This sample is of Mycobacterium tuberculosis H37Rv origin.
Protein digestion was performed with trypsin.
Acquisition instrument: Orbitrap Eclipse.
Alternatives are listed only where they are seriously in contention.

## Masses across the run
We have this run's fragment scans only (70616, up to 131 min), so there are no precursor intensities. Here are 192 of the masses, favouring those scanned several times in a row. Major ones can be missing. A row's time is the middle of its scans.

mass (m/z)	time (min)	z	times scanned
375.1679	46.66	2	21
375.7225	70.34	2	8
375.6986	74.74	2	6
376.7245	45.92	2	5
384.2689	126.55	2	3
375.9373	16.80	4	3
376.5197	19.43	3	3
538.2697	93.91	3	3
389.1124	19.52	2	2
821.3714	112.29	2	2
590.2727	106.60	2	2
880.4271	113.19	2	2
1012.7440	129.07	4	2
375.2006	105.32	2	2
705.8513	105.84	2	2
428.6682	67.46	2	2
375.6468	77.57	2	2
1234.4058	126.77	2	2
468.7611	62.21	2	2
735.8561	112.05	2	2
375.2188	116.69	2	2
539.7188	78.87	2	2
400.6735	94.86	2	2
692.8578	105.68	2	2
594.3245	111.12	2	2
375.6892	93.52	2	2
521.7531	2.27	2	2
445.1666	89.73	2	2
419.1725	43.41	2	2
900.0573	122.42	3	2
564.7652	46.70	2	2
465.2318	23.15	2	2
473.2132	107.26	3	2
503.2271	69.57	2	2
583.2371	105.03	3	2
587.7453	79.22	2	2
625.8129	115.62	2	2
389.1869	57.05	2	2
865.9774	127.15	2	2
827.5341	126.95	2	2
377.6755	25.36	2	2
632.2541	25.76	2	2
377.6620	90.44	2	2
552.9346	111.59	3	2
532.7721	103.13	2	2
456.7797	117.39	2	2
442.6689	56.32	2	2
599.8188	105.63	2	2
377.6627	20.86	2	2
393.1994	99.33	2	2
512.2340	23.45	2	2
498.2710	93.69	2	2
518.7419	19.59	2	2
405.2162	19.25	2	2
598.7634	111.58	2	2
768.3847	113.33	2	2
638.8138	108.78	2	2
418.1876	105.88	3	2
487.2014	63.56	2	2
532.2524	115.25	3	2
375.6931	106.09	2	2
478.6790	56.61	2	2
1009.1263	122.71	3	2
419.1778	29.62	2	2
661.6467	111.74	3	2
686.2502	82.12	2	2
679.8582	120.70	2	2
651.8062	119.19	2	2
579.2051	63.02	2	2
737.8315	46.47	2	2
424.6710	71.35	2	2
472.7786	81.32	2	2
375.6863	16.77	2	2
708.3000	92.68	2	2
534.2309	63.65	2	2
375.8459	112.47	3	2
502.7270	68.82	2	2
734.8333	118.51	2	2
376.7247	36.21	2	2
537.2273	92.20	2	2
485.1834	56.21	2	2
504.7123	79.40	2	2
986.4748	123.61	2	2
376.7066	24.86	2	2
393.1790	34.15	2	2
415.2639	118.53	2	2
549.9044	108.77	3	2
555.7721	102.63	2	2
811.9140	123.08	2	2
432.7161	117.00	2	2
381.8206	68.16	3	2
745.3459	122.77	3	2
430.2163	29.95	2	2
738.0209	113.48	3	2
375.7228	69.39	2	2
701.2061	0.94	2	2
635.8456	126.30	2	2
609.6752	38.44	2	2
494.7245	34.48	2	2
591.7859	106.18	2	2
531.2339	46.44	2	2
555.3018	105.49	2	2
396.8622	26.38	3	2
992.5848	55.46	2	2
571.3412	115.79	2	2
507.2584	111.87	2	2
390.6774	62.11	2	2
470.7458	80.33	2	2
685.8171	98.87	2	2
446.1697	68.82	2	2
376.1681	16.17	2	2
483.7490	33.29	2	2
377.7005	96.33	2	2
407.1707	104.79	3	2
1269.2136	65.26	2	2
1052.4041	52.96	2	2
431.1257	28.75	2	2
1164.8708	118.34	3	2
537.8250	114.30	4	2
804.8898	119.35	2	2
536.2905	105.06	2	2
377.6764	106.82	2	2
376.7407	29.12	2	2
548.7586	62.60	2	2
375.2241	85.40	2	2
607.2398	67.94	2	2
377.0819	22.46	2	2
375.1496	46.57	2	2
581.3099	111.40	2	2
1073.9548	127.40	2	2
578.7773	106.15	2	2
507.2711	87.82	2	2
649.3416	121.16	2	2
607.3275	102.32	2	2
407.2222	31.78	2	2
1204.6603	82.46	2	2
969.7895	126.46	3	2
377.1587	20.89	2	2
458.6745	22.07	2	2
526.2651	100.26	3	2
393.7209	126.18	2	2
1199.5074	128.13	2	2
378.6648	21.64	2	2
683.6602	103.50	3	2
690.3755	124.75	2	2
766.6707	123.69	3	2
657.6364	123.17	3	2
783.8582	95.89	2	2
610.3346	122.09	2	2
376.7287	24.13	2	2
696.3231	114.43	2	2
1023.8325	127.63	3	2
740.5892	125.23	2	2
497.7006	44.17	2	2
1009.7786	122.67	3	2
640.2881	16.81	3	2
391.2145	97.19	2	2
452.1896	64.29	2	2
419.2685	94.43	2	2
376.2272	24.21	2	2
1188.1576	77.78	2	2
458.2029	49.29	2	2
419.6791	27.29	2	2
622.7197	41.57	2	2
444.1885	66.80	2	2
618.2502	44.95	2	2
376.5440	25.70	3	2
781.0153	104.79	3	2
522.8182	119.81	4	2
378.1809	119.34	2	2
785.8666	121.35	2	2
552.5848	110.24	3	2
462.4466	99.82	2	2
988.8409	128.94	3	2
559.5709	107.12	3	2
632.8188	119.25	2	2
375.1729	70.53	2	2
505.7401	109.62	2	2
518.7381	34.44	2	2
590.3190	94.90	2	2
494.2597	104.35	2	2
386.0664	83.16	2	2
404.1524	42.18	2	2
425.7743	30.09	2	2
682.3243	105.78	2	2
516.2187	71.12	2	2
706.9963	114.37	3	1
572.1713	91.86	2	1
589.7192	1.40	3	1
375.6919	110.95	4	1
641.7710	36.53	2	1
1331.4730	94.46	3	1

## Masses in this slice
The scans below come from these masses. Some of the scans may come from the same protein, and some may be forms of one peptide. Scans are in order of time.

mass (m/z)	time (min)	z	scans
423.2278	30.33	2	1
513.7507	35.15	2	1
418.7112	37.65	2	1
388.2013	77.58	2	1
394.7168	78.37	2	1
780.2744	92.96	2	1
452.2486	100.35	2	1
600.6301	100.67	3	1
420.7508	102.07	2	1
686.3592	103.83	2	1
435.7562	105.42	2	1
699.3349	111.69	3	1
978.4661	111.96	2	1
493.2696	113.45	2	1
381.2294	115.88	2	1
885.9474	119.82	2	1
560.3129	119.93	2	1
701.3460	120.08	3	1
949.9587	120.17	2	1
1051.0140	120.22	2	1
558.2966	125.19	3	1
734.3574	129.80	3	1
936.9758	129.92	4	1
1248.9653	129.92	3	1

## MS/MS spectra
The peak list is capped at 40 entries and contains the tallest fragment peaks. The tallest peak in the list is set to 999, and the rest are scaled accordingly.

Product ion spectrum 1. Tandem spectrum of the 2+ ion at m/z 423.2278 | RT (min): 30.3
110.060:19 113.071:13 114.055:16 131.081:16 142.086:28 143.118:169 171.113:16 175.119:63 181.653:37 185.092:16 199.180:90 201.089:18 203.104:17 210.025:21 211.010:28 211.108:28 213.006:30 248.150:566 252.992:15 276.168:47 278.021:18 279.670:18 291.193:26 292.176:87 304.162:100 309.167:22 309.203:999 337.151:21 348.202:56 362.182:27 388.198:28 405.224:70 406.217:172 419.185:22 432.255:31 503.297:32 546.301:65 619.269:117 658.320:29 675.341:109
Peptide: GIENGVTR 0.99
From: Probable acyl-CoA dehydrogenase FadE10 (fadE10, P9WQF7)
Ion assignments: a2 = 143.118 | b2 = 171.113 | y1 = 175.119 | y2 = 276.168 | y4 = 432.255 | y5 = 546.301 | y6-NH3 = 658.320 | y6 = 675.341

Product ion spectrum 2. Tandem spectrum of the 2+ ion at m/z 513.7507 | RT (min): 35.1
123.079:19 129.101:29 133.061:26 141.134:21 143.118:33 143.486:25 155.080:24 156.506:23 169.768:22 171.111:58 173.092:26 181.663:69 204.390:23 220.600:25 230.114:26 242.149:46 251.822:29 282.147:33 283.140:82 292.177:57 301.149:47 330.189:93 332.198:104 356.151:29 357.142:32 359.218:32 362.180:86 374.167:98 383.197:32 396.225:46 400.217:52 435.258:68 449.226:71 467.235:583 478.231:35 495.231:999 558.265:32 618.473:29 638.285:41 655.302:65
Peptide: VAAEPPSPGSN with an M+1 precursor 0.80
From: Probable transmembrane protein FxsA (fxsA, O53495), if the peptide is right
Ion assignments: y1 = 133.061 | a2 = 143.118 | b2 = 171.111 | b3 = 242.149 | y4-H2O = 356.151 | y4-NH3 = 357.142 | y4 = 374.167 | y7-NH3 = 638.285 | y7 = 655.302

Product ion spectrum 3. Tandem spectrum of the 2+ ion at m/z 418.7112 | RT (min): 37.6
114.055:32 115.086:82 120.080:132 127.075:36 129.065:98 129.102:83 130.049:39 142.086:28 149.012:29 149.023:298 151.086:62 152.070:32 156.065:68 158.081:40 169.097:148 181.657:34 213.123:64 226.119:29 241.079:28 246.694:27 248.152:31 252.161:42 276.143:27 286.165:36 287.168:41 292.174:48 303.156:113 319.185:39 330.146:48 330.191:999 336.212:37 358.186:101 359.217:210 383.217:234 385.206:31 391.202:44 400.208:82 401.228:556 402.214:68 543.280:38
Peptide: no reliable match

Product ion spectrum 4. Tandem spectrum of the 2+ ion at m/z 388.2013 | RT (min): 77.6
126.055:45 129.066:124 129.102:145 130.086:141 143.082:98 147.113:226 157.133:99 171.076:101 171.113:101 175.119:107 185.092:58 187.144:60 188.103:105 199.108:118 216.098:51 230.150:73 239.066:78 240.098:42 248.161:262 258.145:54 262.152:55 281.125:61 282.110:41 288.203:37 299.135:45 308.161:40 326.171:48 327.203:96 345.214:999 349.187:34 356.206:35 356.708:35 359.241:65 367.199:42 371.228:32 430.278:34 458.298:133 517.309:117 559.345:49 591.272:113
Peptide: ALAEESR 0.90
From: Probable acyl-CoA dehydrogenase FadE10 (fadE10, P9WQF7)
Ion assignments: a2 = 157.133 | y1 = 175.119 | y2 = 262.152 | b4-H2O = 367.199 | y5 = 591.272

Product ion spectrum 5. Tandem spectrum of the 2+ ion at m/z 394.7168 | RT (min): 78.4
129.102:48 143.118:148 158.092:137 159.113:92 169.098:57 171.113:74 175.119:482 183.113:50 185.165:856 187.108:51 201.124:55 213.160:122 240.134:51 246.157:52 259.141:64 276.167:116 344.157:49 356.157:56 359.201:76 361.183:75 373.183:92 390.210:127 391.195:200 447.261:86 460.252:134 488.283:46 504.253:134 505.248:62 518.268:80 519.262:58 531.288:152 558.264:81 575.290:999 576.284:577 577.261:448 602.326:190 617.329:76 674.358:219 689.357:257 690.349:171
Peptide: VSAAVADR 0.99
From: Polyketide cyclase / dehydrase and lipid transport (Rv2186c, O53520)
Ion assignments: y1-NH3 = 158.092 | a2 = 159.113 | b2-H2O = 169.098 | y1 = 175.119 | b2 = 187.108 | b3-H2O = 240.134 | y3-NH3 = 344.157 | y3 = 361.183 | y4 = 460.252 | y5 = 531.288 | y6 = 602.326 | y7 = 689.357
Apparently also in the isolation window: LVANNTR (2+), giving b2 = 213.160 | y2 = 276.167 | y3 = 390.210 | y4 = 504.253 | y5 = 575.290 | y6 = 674.358

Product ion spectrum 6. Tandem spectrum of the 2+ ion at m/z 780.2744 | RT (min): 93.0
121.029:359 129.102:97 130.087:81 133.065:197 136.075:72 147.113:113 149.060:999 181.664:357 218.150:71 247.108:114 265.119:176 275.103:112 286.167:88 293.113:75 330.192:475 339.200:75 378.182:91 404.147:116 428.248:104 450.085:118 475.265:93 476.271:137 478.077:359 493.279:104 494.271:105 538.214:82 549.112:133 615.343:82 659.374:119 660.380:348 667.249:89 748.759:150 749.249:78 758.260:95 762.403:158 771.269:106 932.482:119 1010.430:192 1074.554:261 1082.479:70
Peptide: unassigned

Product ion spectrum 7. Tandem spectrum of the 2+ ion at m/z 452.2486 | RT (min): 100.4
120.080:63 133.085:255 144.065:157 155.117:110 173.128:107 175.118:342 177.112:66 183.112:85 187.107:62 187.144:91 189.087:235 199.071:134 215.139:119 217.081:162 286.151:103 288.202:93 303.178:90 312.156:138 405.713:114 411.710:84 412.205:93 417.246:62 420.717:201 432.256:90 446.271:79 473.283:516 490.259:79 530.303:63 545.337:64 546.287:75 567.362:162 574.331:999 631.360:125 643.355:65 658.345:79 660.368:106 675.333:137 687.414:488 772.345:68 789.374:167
Peptide: DTLTGIQR 0.99
From: Branched-chain-amino-acid aminotransferase (ilvE, P9WQ75)
Ion assignments: y1 = 175.118 | internal TL-CO = 187.144 | a2 = 189.087 | b2-H2O = 199.071 | internal TL = 215.139 | b2 = 217.081 | y2-NH3 = 286.151 | y2 = 303.178 | b3-H2O = 312.156 | y4 = 473.283 | y5 = 574.331 | y6 = 687.414
Apparently also in the isolation window: LNEEELR (2+), giving y2 = 288.202 | y3 = 417.246 | y4 = 546.287 | y5 = 675.333 | y6 = 789.374

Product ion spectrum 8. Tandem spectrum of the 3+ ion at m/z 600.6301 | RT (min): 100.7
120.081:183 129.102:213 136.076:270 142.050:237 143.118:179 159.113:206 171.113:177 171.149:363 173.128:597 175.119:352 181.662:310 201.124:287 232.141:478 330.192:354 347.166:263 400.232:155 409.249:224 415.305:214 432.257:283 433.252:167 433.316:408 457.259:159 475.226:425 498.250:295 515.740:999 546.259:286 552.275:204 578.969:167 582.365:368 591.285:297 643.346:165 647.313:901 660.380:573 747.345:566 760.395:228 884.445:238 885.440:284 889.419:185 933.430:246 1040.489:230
Peptide: VVGVDPASGEEITAQN(+0.98)GR 0.90
From: DNA topoisomerase 1 (topA, P9WG49)
Ion assignments: a2 = 171.149 | y1 = 175.119 | y2 = 232.141 | y3 = 347.166 | y4 = 475.226 | y5 = 546.259 | y6 = 647.313 | y7 = 760.395 | b11 = 1040.489

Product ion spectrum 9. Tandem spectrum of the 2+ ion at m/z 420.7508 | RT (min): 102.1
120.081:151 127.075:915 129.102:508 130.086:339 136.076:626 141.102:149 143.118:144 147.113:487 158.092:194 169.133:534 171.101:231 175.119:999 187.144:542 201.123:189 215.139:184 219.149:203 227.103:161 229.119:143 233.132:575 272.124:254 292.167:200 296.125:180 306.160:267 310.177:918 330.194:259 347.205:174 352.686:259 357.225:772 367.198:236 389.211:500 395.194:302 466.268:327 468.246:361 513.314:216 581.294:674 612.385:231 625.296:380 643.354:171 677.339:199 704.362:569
Peptide: VEVVAPAR 0.80 or VETKHVK 0.10
The fragments do not clearly separate these candidates.
From: GTP cyclohydrolase 1 type 2 homolog (Rv2230c, P9WFM1), if the peptide is right
Ion assignments (first sequence): y1-NH3 = 158.092 | y1 = 175.119 | a2 = 201.123 | b2 = 229.119 | b3-H2O = 310.177 | y5 = 513.314 | y6 = 612.385

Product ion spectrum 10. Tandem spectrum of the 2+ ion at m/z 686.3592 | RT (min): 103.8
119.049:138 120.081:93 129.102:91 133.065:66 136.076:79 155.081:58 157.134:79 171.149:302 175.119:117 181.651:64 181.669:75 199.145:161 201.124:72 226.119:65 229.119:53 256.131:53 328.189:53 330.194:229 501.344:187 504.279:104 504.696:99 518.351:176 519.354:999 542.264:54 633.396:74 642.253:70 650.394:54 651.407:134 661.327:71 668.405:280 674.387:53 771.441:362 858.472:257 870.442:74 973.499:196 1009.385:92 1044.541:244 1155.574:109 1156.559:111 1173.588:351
Peptide: VVEADSPGITVER 0.99
From: Probable acyl-CoA dehydrogenase FadE10 (fadE10, P9WQF7)
Ion assignments: internal PG = 155.081 | a2 = 171.149 | y1 = 175.119 | b2 = 199.145 | internal TV = 201.124 | internal VE = 229.119 | b3 = 328.189 | y4 = 504.279 | y6 = 674.387 | y7 = 771.441 | y8 = 858.472 | y9 = 973.499 | y10 = 1044.541 | y11-H2O = 1155.574 | y11-NH3 = 1156.559 | y11 = 1173.588

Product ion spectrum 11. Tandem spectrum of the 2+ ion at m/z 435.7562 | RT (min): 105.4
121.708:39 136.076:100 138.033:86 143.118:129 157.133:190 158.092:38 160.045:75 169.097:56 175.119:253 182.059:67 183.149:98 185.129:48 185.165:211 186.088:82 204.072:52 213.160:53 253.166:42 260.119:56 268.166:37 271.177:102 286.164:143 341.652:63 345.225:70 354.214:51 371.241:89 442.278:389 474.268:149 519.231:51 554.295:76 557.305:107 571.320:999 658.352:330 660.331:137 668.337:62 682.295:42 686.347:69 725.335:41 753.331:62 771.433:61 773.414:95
Peptide: VLTDAPVR 0.99
From: Probable histone acetyltransferase Rv0428c (Rv0428c, P96274)
Ion assignments: y1-NH3 = 158.092 | y1 = 175.119 | a2 = 185.165 | b2 = 213.160 | internal APV = 268.166 | y3-NH3 = 354.214 | y3 = 371.241 | y4 = 442.278 | y5 = 557.305 | y6 = 658.352 | y7 = 771.433

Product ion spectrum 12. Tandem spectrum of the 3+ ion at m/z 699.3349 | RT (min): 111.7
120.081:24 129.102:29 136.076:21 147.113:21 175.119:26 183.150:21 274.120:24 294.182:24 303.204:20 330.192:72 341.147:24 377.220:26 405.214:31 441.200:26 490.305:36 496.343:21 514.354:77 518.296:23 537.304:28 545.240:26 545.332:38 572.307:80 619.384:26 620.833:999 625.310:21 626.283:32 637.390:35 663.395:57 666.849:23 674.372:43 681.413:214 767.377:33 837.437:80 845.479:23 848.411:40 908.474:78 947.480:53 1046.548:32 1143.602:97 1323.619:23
Peptide: MASTATPIDDGQAYELEGVK 0.90
From: Probable acyl-CoA dehydrogenase FadE10 (fadE10, P9WQF7)
Ion assignments: y1-H2O = 129.102 | imm. Y = 136.076 | y1 = 147.113 | y3 = 303.204 | b6-H2O = 545.240 | y5 = 545.332 | y6 = 674.372 | y14^2 = 767.377 | y7 = 837.437 | y8 = 908.474 | y12 = 1323.619

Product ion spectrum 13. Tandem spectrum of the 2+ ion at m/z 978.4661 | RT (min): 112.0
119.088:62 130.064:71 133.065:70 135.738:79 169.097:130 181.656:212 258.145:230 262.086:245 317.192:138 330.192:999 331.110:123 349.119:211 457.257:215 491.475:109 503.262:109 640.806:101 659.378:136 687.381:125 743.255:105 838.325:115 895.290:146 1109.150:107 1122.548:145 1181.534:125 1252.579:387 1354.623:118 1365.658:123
Peptide: M(+15.99)NSIQIADETYVAADAAR with an M+1 precursor 0.90
From: Polyketide cyclase / dehydrase and lipid transport (Rv2186c, O53520)
Ion assignments: b2 = 262.086 | y3 = 317.192 | b3-H2O = 331.110 | b3 = 349.119 | y5 = 503.262 | y11 = 1181.534 | y12 = 1252.579 | y13 = 1365.658

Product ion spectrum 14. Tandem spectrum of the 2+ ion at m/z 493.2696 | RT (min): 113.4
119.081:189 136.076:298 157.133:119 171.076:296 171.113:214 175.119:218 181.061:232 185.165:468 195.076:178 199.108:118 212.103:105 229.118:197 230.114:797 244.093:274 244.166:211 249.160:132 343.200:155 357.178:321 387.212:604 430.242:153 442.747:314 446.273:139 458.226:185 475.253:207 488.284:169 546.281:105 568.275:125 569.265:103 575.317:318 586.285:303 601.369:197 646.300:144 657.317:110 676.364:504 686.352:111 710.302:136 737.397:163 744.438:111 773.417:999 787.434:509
Peptide: TPGELAIER 0.99
From: ATP-dependent zinc metalloprotease FtsH (ftsH, P9WQN3)
Ion assignments: a2 = 171.113 | y1 = 175.119 | b2 = 199.108 | y8^2 = 442.747 | y4 = 488.284 | y5 = 601.369 | y7 = 787.434

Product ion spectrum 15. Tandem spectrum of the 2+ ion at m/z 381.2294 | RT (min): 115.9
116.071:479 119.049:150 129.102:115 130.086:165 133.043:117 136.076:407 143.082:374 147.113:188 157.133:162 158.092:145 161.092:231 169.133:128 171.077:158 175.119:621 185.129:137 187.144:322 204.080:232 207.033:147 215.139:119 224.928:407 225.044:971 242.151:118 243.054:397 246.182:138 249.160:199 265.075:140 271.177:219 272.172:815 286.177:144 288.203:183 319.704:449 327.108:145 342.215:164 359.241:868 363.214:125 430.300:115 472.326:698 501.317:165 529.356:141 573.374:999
Peptide: STTLALR 0.99
From: Small ribosomal subunit protein uS7 (rpsG, P9WH29)
Ion assignments: y1-NH3 = 158.092 | a2 = 161.092 | b2-H2O = 171.077 | y1 = 175.119 | y2-NH3 = 271.177 | internal TLA = 286.177 | y2 = 288.203 | y3-NH3 = 342.215 | y3 = 359.241 | y4 = 472.326 | y5 = 573.374

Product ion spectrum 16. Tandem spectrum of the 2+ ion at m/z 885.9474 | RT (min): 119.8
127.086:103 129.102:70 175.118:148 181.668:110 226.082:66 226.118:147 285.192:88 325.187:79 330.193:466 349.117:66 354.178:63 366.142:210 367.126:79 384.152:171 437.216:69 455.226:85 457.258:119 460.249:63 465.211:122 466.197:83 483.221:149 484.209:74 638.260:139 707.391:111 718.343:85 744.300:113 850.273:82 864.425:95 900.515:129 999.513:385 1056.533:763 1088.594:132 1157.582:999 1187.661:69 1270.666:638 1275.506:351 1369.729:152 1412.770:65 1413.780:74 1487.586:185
Peptide: ENGTVITGPALEEAVDR 0.99
From: ATP-dependent zinc metalloprotease FtsH (ftsH, P9WQN3)
Ion assignments: y1 = 175.118 | b2-H2O = 226.082 | internal GPA = 226.118 | b4-H2O = 384.152 | y4 = 460.249 | b5-H2O = 483.221 | b5-NH3 = 484.209 | y6 = 718.343 | y9 = 999.513 | y10 = 1056.533 | y11 = 1157.582 | y12 = 1270.666 | y13 = 1369.729

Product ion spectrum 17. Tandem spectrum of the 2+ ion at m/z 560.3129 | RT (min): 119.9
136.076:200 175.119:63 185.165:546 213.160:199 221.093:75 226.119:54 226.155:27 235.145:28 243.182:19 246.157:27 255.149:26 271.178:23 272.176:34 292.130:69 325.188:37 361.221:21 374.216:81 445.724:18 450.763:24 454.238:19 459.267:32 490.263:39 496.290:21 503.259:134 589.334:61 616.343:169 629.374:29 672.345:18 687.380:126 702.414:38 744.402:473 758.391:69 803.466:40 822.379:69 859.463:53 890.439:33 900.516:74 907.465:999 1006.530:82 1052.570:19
Peptide: IVYGALEQAR 0.99
From: Small ribosomal subunit protein uS7 (rpsG, P9WH29)
Ion assignments: imm. Y = 136.076 | y1 = 175.119 | a2 = 185.165 | b2 = 213.160 | internal YG = 221.093 | y2 = 246.157 | internal YGA = 292.130 | y3 = 374.216 | y8-NH3^2 = 445.724 | y8^2 = 454.238 | y4 = 503.259 | y5 = 616.343 | y6 = 687.380 | y7 = 744.402 | y8-NH3 = 890.439 | y8 = 907.465 | y9 = 1006.530

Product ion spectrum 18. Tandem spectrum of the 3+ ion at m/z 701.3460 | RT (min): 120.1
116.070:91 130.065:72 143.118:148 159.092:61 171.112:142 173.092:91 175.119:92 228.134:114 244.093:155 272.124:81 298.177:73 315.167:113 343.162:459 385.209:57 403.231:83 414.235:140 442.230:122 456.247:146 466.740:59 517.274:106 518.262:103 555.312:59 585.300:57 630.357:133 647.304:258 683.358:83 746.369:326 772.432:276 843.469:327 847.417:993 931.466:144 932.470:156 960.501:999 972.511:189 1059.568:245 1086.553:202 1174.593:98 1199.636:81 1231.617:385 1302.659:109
Peptide: SQAAQVINVAEQLDSTWSGP with an M+1 precursor 0.60
From: Conserved protein (Rv1780, O53931), if the peptide is right
Ion assignments: y1 = 116.070 | imm. W = 159.092 | y2 = 173.092 | b6 = 585.300

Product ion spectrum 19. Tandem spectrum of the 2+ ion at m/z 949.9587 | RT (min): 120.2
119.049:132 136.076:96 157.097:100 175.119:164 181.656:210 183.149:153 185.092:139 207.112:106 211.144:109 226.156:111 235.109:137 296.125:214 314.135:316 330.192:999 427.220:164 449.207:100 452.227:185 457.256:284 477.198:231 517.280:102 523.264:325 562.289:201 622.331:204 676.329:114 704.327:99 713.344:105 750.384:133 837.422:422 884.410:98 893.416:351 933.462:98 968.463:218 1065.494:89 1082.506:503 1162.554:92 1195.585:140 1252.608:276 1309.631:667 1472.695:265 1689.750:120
Peptide: IPSEYGGLNMSQVAYNR 0.99
From: Probable acyl-CoA dehydrogenase FadE10 (fadE10, P9WQF7)
Ion assignments: imm. Y = 136.076 | internal PS-CO = 157.097 | y1 = 175.119 | a2 = 183.149 | internal PS = 185.092 | internal AY-CO = 207.112 | b2 = 211.144 | internal AY = 235.109 | internal PSE-H2O = 296.125 | internal PSE = 314.135 | b4 = 427.220 | y3 = 452.227 | internal PSEY = 477.198 | y4 = 523.264 | y5 = 622.331 | a7 = 676.329 | b7 = 704.327 | y6 = 750.384 | y7 = 837.422 | y16-H2O^2 = 884.410 | y16^2 = 893.416 | y8 = 968.463 | y9 = 1082.506 | y10 = 1195.585 | y11 = 1252.608 | y12 = 1309.631 | y13 = 1472.695

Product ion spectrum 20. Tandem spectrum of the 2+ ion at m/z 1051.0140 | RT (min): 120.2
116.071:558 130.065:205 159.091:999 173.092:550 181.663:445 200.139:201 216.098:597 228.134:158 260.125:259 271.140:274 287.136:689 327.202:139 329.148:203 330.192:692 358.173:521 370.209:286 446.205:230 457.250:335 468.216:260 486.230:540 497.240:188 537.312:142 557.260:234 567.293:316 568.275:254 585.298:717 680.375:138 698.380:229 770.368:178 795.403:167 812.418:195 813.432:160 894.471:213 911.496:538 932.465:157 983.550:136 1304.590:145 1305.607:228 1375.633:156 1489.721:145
Peptide: SQAAQVINVAEQLDSTWSGP 0.99
From: Conserved protein (Rv1780, O53931)
Ion assignments: y1 = 116.071 | imm. W = 159.091 | y2 = 173.092 | internal QV-CO = 200.139 | b2 = 216.098 | internal QV = 228.134 | y3 = 260.125 | internal QAA = 271.140 | b3 = 287.136 | internal VIN = 327.202 | internal AEQ = 329.148 | b4 = 358.173 | internal AAQV = 370.209 | y4 = 446.205 | b5-H2O = 468.216 | b5 = 486.230 | b6-H2O = 567.293 | b6-NH3 = 568.275 | b6 = 585.298 | b7-H2O = 680.375 | b7 = 698.380 | b8-NH3 = 795.403 | b8 = 812.418 | b9-NH3 = 894.471 | b9 = 911.496

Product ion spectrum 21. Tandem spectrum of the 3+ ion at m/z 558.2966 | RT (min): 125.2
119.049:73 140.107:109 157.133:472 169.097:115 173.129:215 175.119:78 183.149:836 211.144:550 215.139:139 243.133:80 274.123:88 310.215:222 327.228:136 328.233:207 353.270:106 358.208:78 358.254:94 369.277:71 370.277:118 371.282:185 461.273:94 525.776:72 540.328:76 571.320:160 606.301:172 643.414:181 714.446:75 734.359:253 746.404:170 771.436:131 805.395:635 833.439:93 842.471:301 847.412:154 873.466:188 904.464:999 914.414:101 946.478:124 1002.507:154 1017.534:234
Peptide: LANEILDASN(+0.98)GLGASVK 0.55
From: Small ribosomal subunit protein uS7 (rpsG, P9WH29), if the peptide is right
Ion assignments: a2 = 157.133 | y5 = 461.273 | y8 = 746.404 | y9 = 833.439 | y10 = 904.464

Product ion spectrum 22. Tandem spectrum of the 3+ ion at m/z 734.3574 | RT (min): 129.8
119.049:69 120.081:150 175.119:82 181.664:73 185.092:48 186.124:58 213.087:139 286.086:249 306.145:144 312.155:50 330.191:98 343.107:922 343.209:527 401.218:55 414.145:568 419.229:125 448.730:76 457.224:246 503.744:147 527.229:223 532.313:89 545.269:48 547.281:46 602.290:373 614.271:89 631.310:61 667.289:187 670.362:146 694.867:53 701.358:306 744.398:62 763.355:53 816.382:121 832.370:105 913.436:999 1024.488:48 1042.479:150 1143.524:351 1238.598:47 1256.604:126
Peptide: C(+39.99)AAGAISAFLLTEPDVGSDPAR 0.70
From: Probable acyl-CoA dehydrogenase FadE10 (fadE10, P9WQF7), if the peptide is right
Ion assignments: imm. F = 120.081 | y1 = 175.119 | internal PD-CO = 185.092 | internal PD = 213.087 | b3 = 286.086 | internal SAF = 306.145 | internal PDV = 312.155 | b4 = 343.107 | y3 = 343.209 | b5 = 414.145 | internal ISAF = 419.229 | y9^2 = 457.224 | b6 = 527.229 | y5 = 545.269 | y6 = 602.290 | b8-H2O = 667.289 | y7 = 701.358 | y8 = 816.382 | b9 = 832.370 | y9 = 913.436 | y10 = 1042.479 | y11 = 1143.524 | y12-H2O = 1238.598 | y12 = 1256.604

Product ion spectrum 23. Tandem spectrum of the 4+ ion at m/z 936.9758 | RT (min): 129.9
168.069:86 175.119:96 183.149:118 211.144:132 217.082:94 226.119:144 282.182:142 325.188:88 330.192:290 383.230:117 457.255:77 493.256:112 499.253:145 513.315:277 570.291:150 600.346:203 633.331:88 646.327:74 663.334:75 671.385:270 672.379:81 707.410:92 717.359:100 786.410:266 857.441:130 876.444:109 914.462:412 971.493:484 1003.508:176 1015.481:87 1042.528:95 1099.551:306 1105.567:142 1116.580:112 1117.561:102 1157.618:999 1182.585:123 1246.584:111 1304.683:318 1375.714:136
Peptide: LPSFSLTSTSITDGQPLATPQVSGIM(+15.99)GAGGADASPQLR 0.90
From: UPF0098 protein Rv2140c (Rv2140c, P9WFN1)
Ion assignments: y1 = 175.119 | a2 = 183.149 | b2 = 211.144 | internal TD = 217.082 | internal QP = 226.119 | internal PLA = 282.182 | internal PQV = 325.188 | internal PLAT = 383.230 | y4 = 513.315 | y5 = 600.346 | y6 = 671.385 | y7 = 786.410 | y8 = 857.441 | y9 = 914.462 | y10 = 971.493 | b10-H2O = 1003.508 | y11 = 1042.528 | y12 = 1099.551 | y23^2 = 1105.567 | y13-CH4SO = 1182.585 | y13 = 1246.584

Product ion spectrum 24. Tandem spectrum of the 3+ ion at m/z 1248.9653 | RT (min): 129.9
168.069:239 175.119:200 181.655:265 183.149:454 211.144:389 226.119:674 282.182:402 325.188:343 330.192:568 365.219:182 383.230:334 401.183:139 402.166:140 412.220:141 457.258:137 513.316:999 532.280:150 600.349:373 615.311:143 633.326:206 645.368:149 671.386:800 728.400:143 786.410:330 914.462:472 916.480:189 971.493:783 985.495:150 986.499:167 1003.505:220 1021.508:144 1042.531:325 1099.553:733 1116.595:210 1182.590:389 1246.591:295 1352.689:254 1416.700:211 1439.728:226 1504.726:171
Same neutral mass as scan 23, at another charge and at about the same time. Recurring here: that scan's y5, y6, y7, y9, y10, y11, y12 and y13.
Peptide: LPSFSLTSTSITDGQPLATPQVSGIM(+15.99)GAGGADASPQLR 0.90
From: UPF0098 protein Rv2140c (Rv2140c, P9WFN1)
Ion assignments: y1 = 175.119 | a2 = 183.149 | b2 = 211.144 | internal QP = 226.119 | internal PLA = 282.182 | internal PQV = 325.188 | internal PLAT = 383.230 | internal TDGQ = 402.166 | internal PQVS = 412.220 | y4 = 513.316 | b5 = 532.280 | y5 = 600.349 | internal PSFSLT = 633.326 | b6 = 645.368 | y6 = 671.386 | b7-H2O = 728.400 | y7 = 786.410 | y9 = 914.462 | b9-H2O = 916.480 | y10 = 971.493 | b10-H2O = 1003.505 | b10 = 1021.508 | y11 = 1042.531 | y12 = 1099.553 | b11-H2O = 1116.595 | y13-CH4SO = 1182.590 | y13 = 1246.591 | y15-CH4SO = 1352.689 | y15 = 1416.700 | y16-CH4SO = 1439.728

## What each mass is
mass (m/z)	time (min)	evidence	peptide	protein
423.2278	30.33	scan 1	GIENGVTR	fadE10
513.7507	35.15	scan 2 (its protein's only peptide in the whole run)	VAAEPPSPGSN with an M+1 precursor (uncertain)	fxsA, if the peptide is right (rests on one peptide)
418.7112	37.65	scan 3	unknown	-
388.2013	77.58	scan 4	ALAEESR	fadE10
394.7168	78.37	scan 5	VSAAVADR	Polyketide cyclase / dehydrase and lipid transport (O53520)
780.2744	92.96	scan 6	unknown	-
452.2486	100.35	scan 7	DTLTGIQR	ilvE
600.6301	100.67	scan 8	VVGVDPASGEEITAQN(+0.98)GR	topA
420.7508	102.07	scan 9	VEVVAPAR (uncertain)	Rv2230c, if the peptide is right
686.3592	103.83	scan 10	VVEADSPGITVER	fadE10
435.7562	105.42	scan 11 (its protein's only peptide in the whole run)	VLTDAPVR	Rv0428c (rests on one peptide)
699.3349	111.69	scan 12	MASTATPIDDGQAYELEGVK	fadE10
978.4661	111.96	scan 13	M(+15.99)NSIQIADETYVAADAAR with an M+1 precursor	Polyketide cyclase / dehydrase and lipid transport (O53520)
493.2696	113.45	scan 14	TPGELAIER	ftsH
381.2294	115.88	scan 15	STTLALR	rpsG
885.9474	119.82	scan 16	ENGTVITGPALEEAVDR	ftsH
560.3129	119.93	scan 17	IVYGALEQAR	rpsG
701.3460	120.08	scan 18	SQAAQVINVAEQLDSTWSGP with an M+1 precursor (uncertain)	Conserved protein (O53931), if the peptide is right
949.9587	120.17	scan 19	IPSEYGGLNMSQVAYNR	fadE10
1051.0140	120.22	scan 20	SQAAQVINVAEQLDSTWSGP	Conserved protein (O53931)
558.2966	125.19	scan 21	LANEILDASN(+0.98)GLGASVK (uncertain)	rpsG, if the peptide is right
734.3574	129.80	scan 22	C(+39.99)AAGAISAFLLTEPDVGSDPAR (uncertain)	fadE10, if the peptide is right
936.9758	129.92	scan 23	LPSFSLTSTSITDGQPLATPQVSGIM(+15.99)GAGGADASPQLR	Rv2140c
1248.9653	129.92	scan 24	LPSFSLTSTSITDGQPLATPQVSGIM(+15.99)GAGGADASPQLR	Rv2140c

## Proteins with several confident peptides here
- Scans 1, 4, 10, 12 and 19: 5 peptides of Probable acyl-CoA dehydrogenase FadE10 (fadE10, P9WQF7). These scans cover residues 14-20, 100-116, 182-201, 233-245 and 254-261 of its 650 residues. Scan 22 may belong here too.
- Scans 5 and 13: 2 peptides of Polyketide cyclase / dehydrase and lipid transport (Rv2186c, O53520). These scans cover residues 1-26 of its 129 residues.
- Scans 14 and 16: 2 peptides of ATP-dependent zinc metalloprotease FtsH (ftsH, P9WQN3). These scans cover residues 386-402 and 630-638 of its 760 residues.
- Scans 15 and 17: 2 peptides of Small ribosomal subunit protein uS7 (rpsG, P9WH29). These scans cover residues 42-51 and 96-102 of its 156 residues. Scan 21 may belong here too.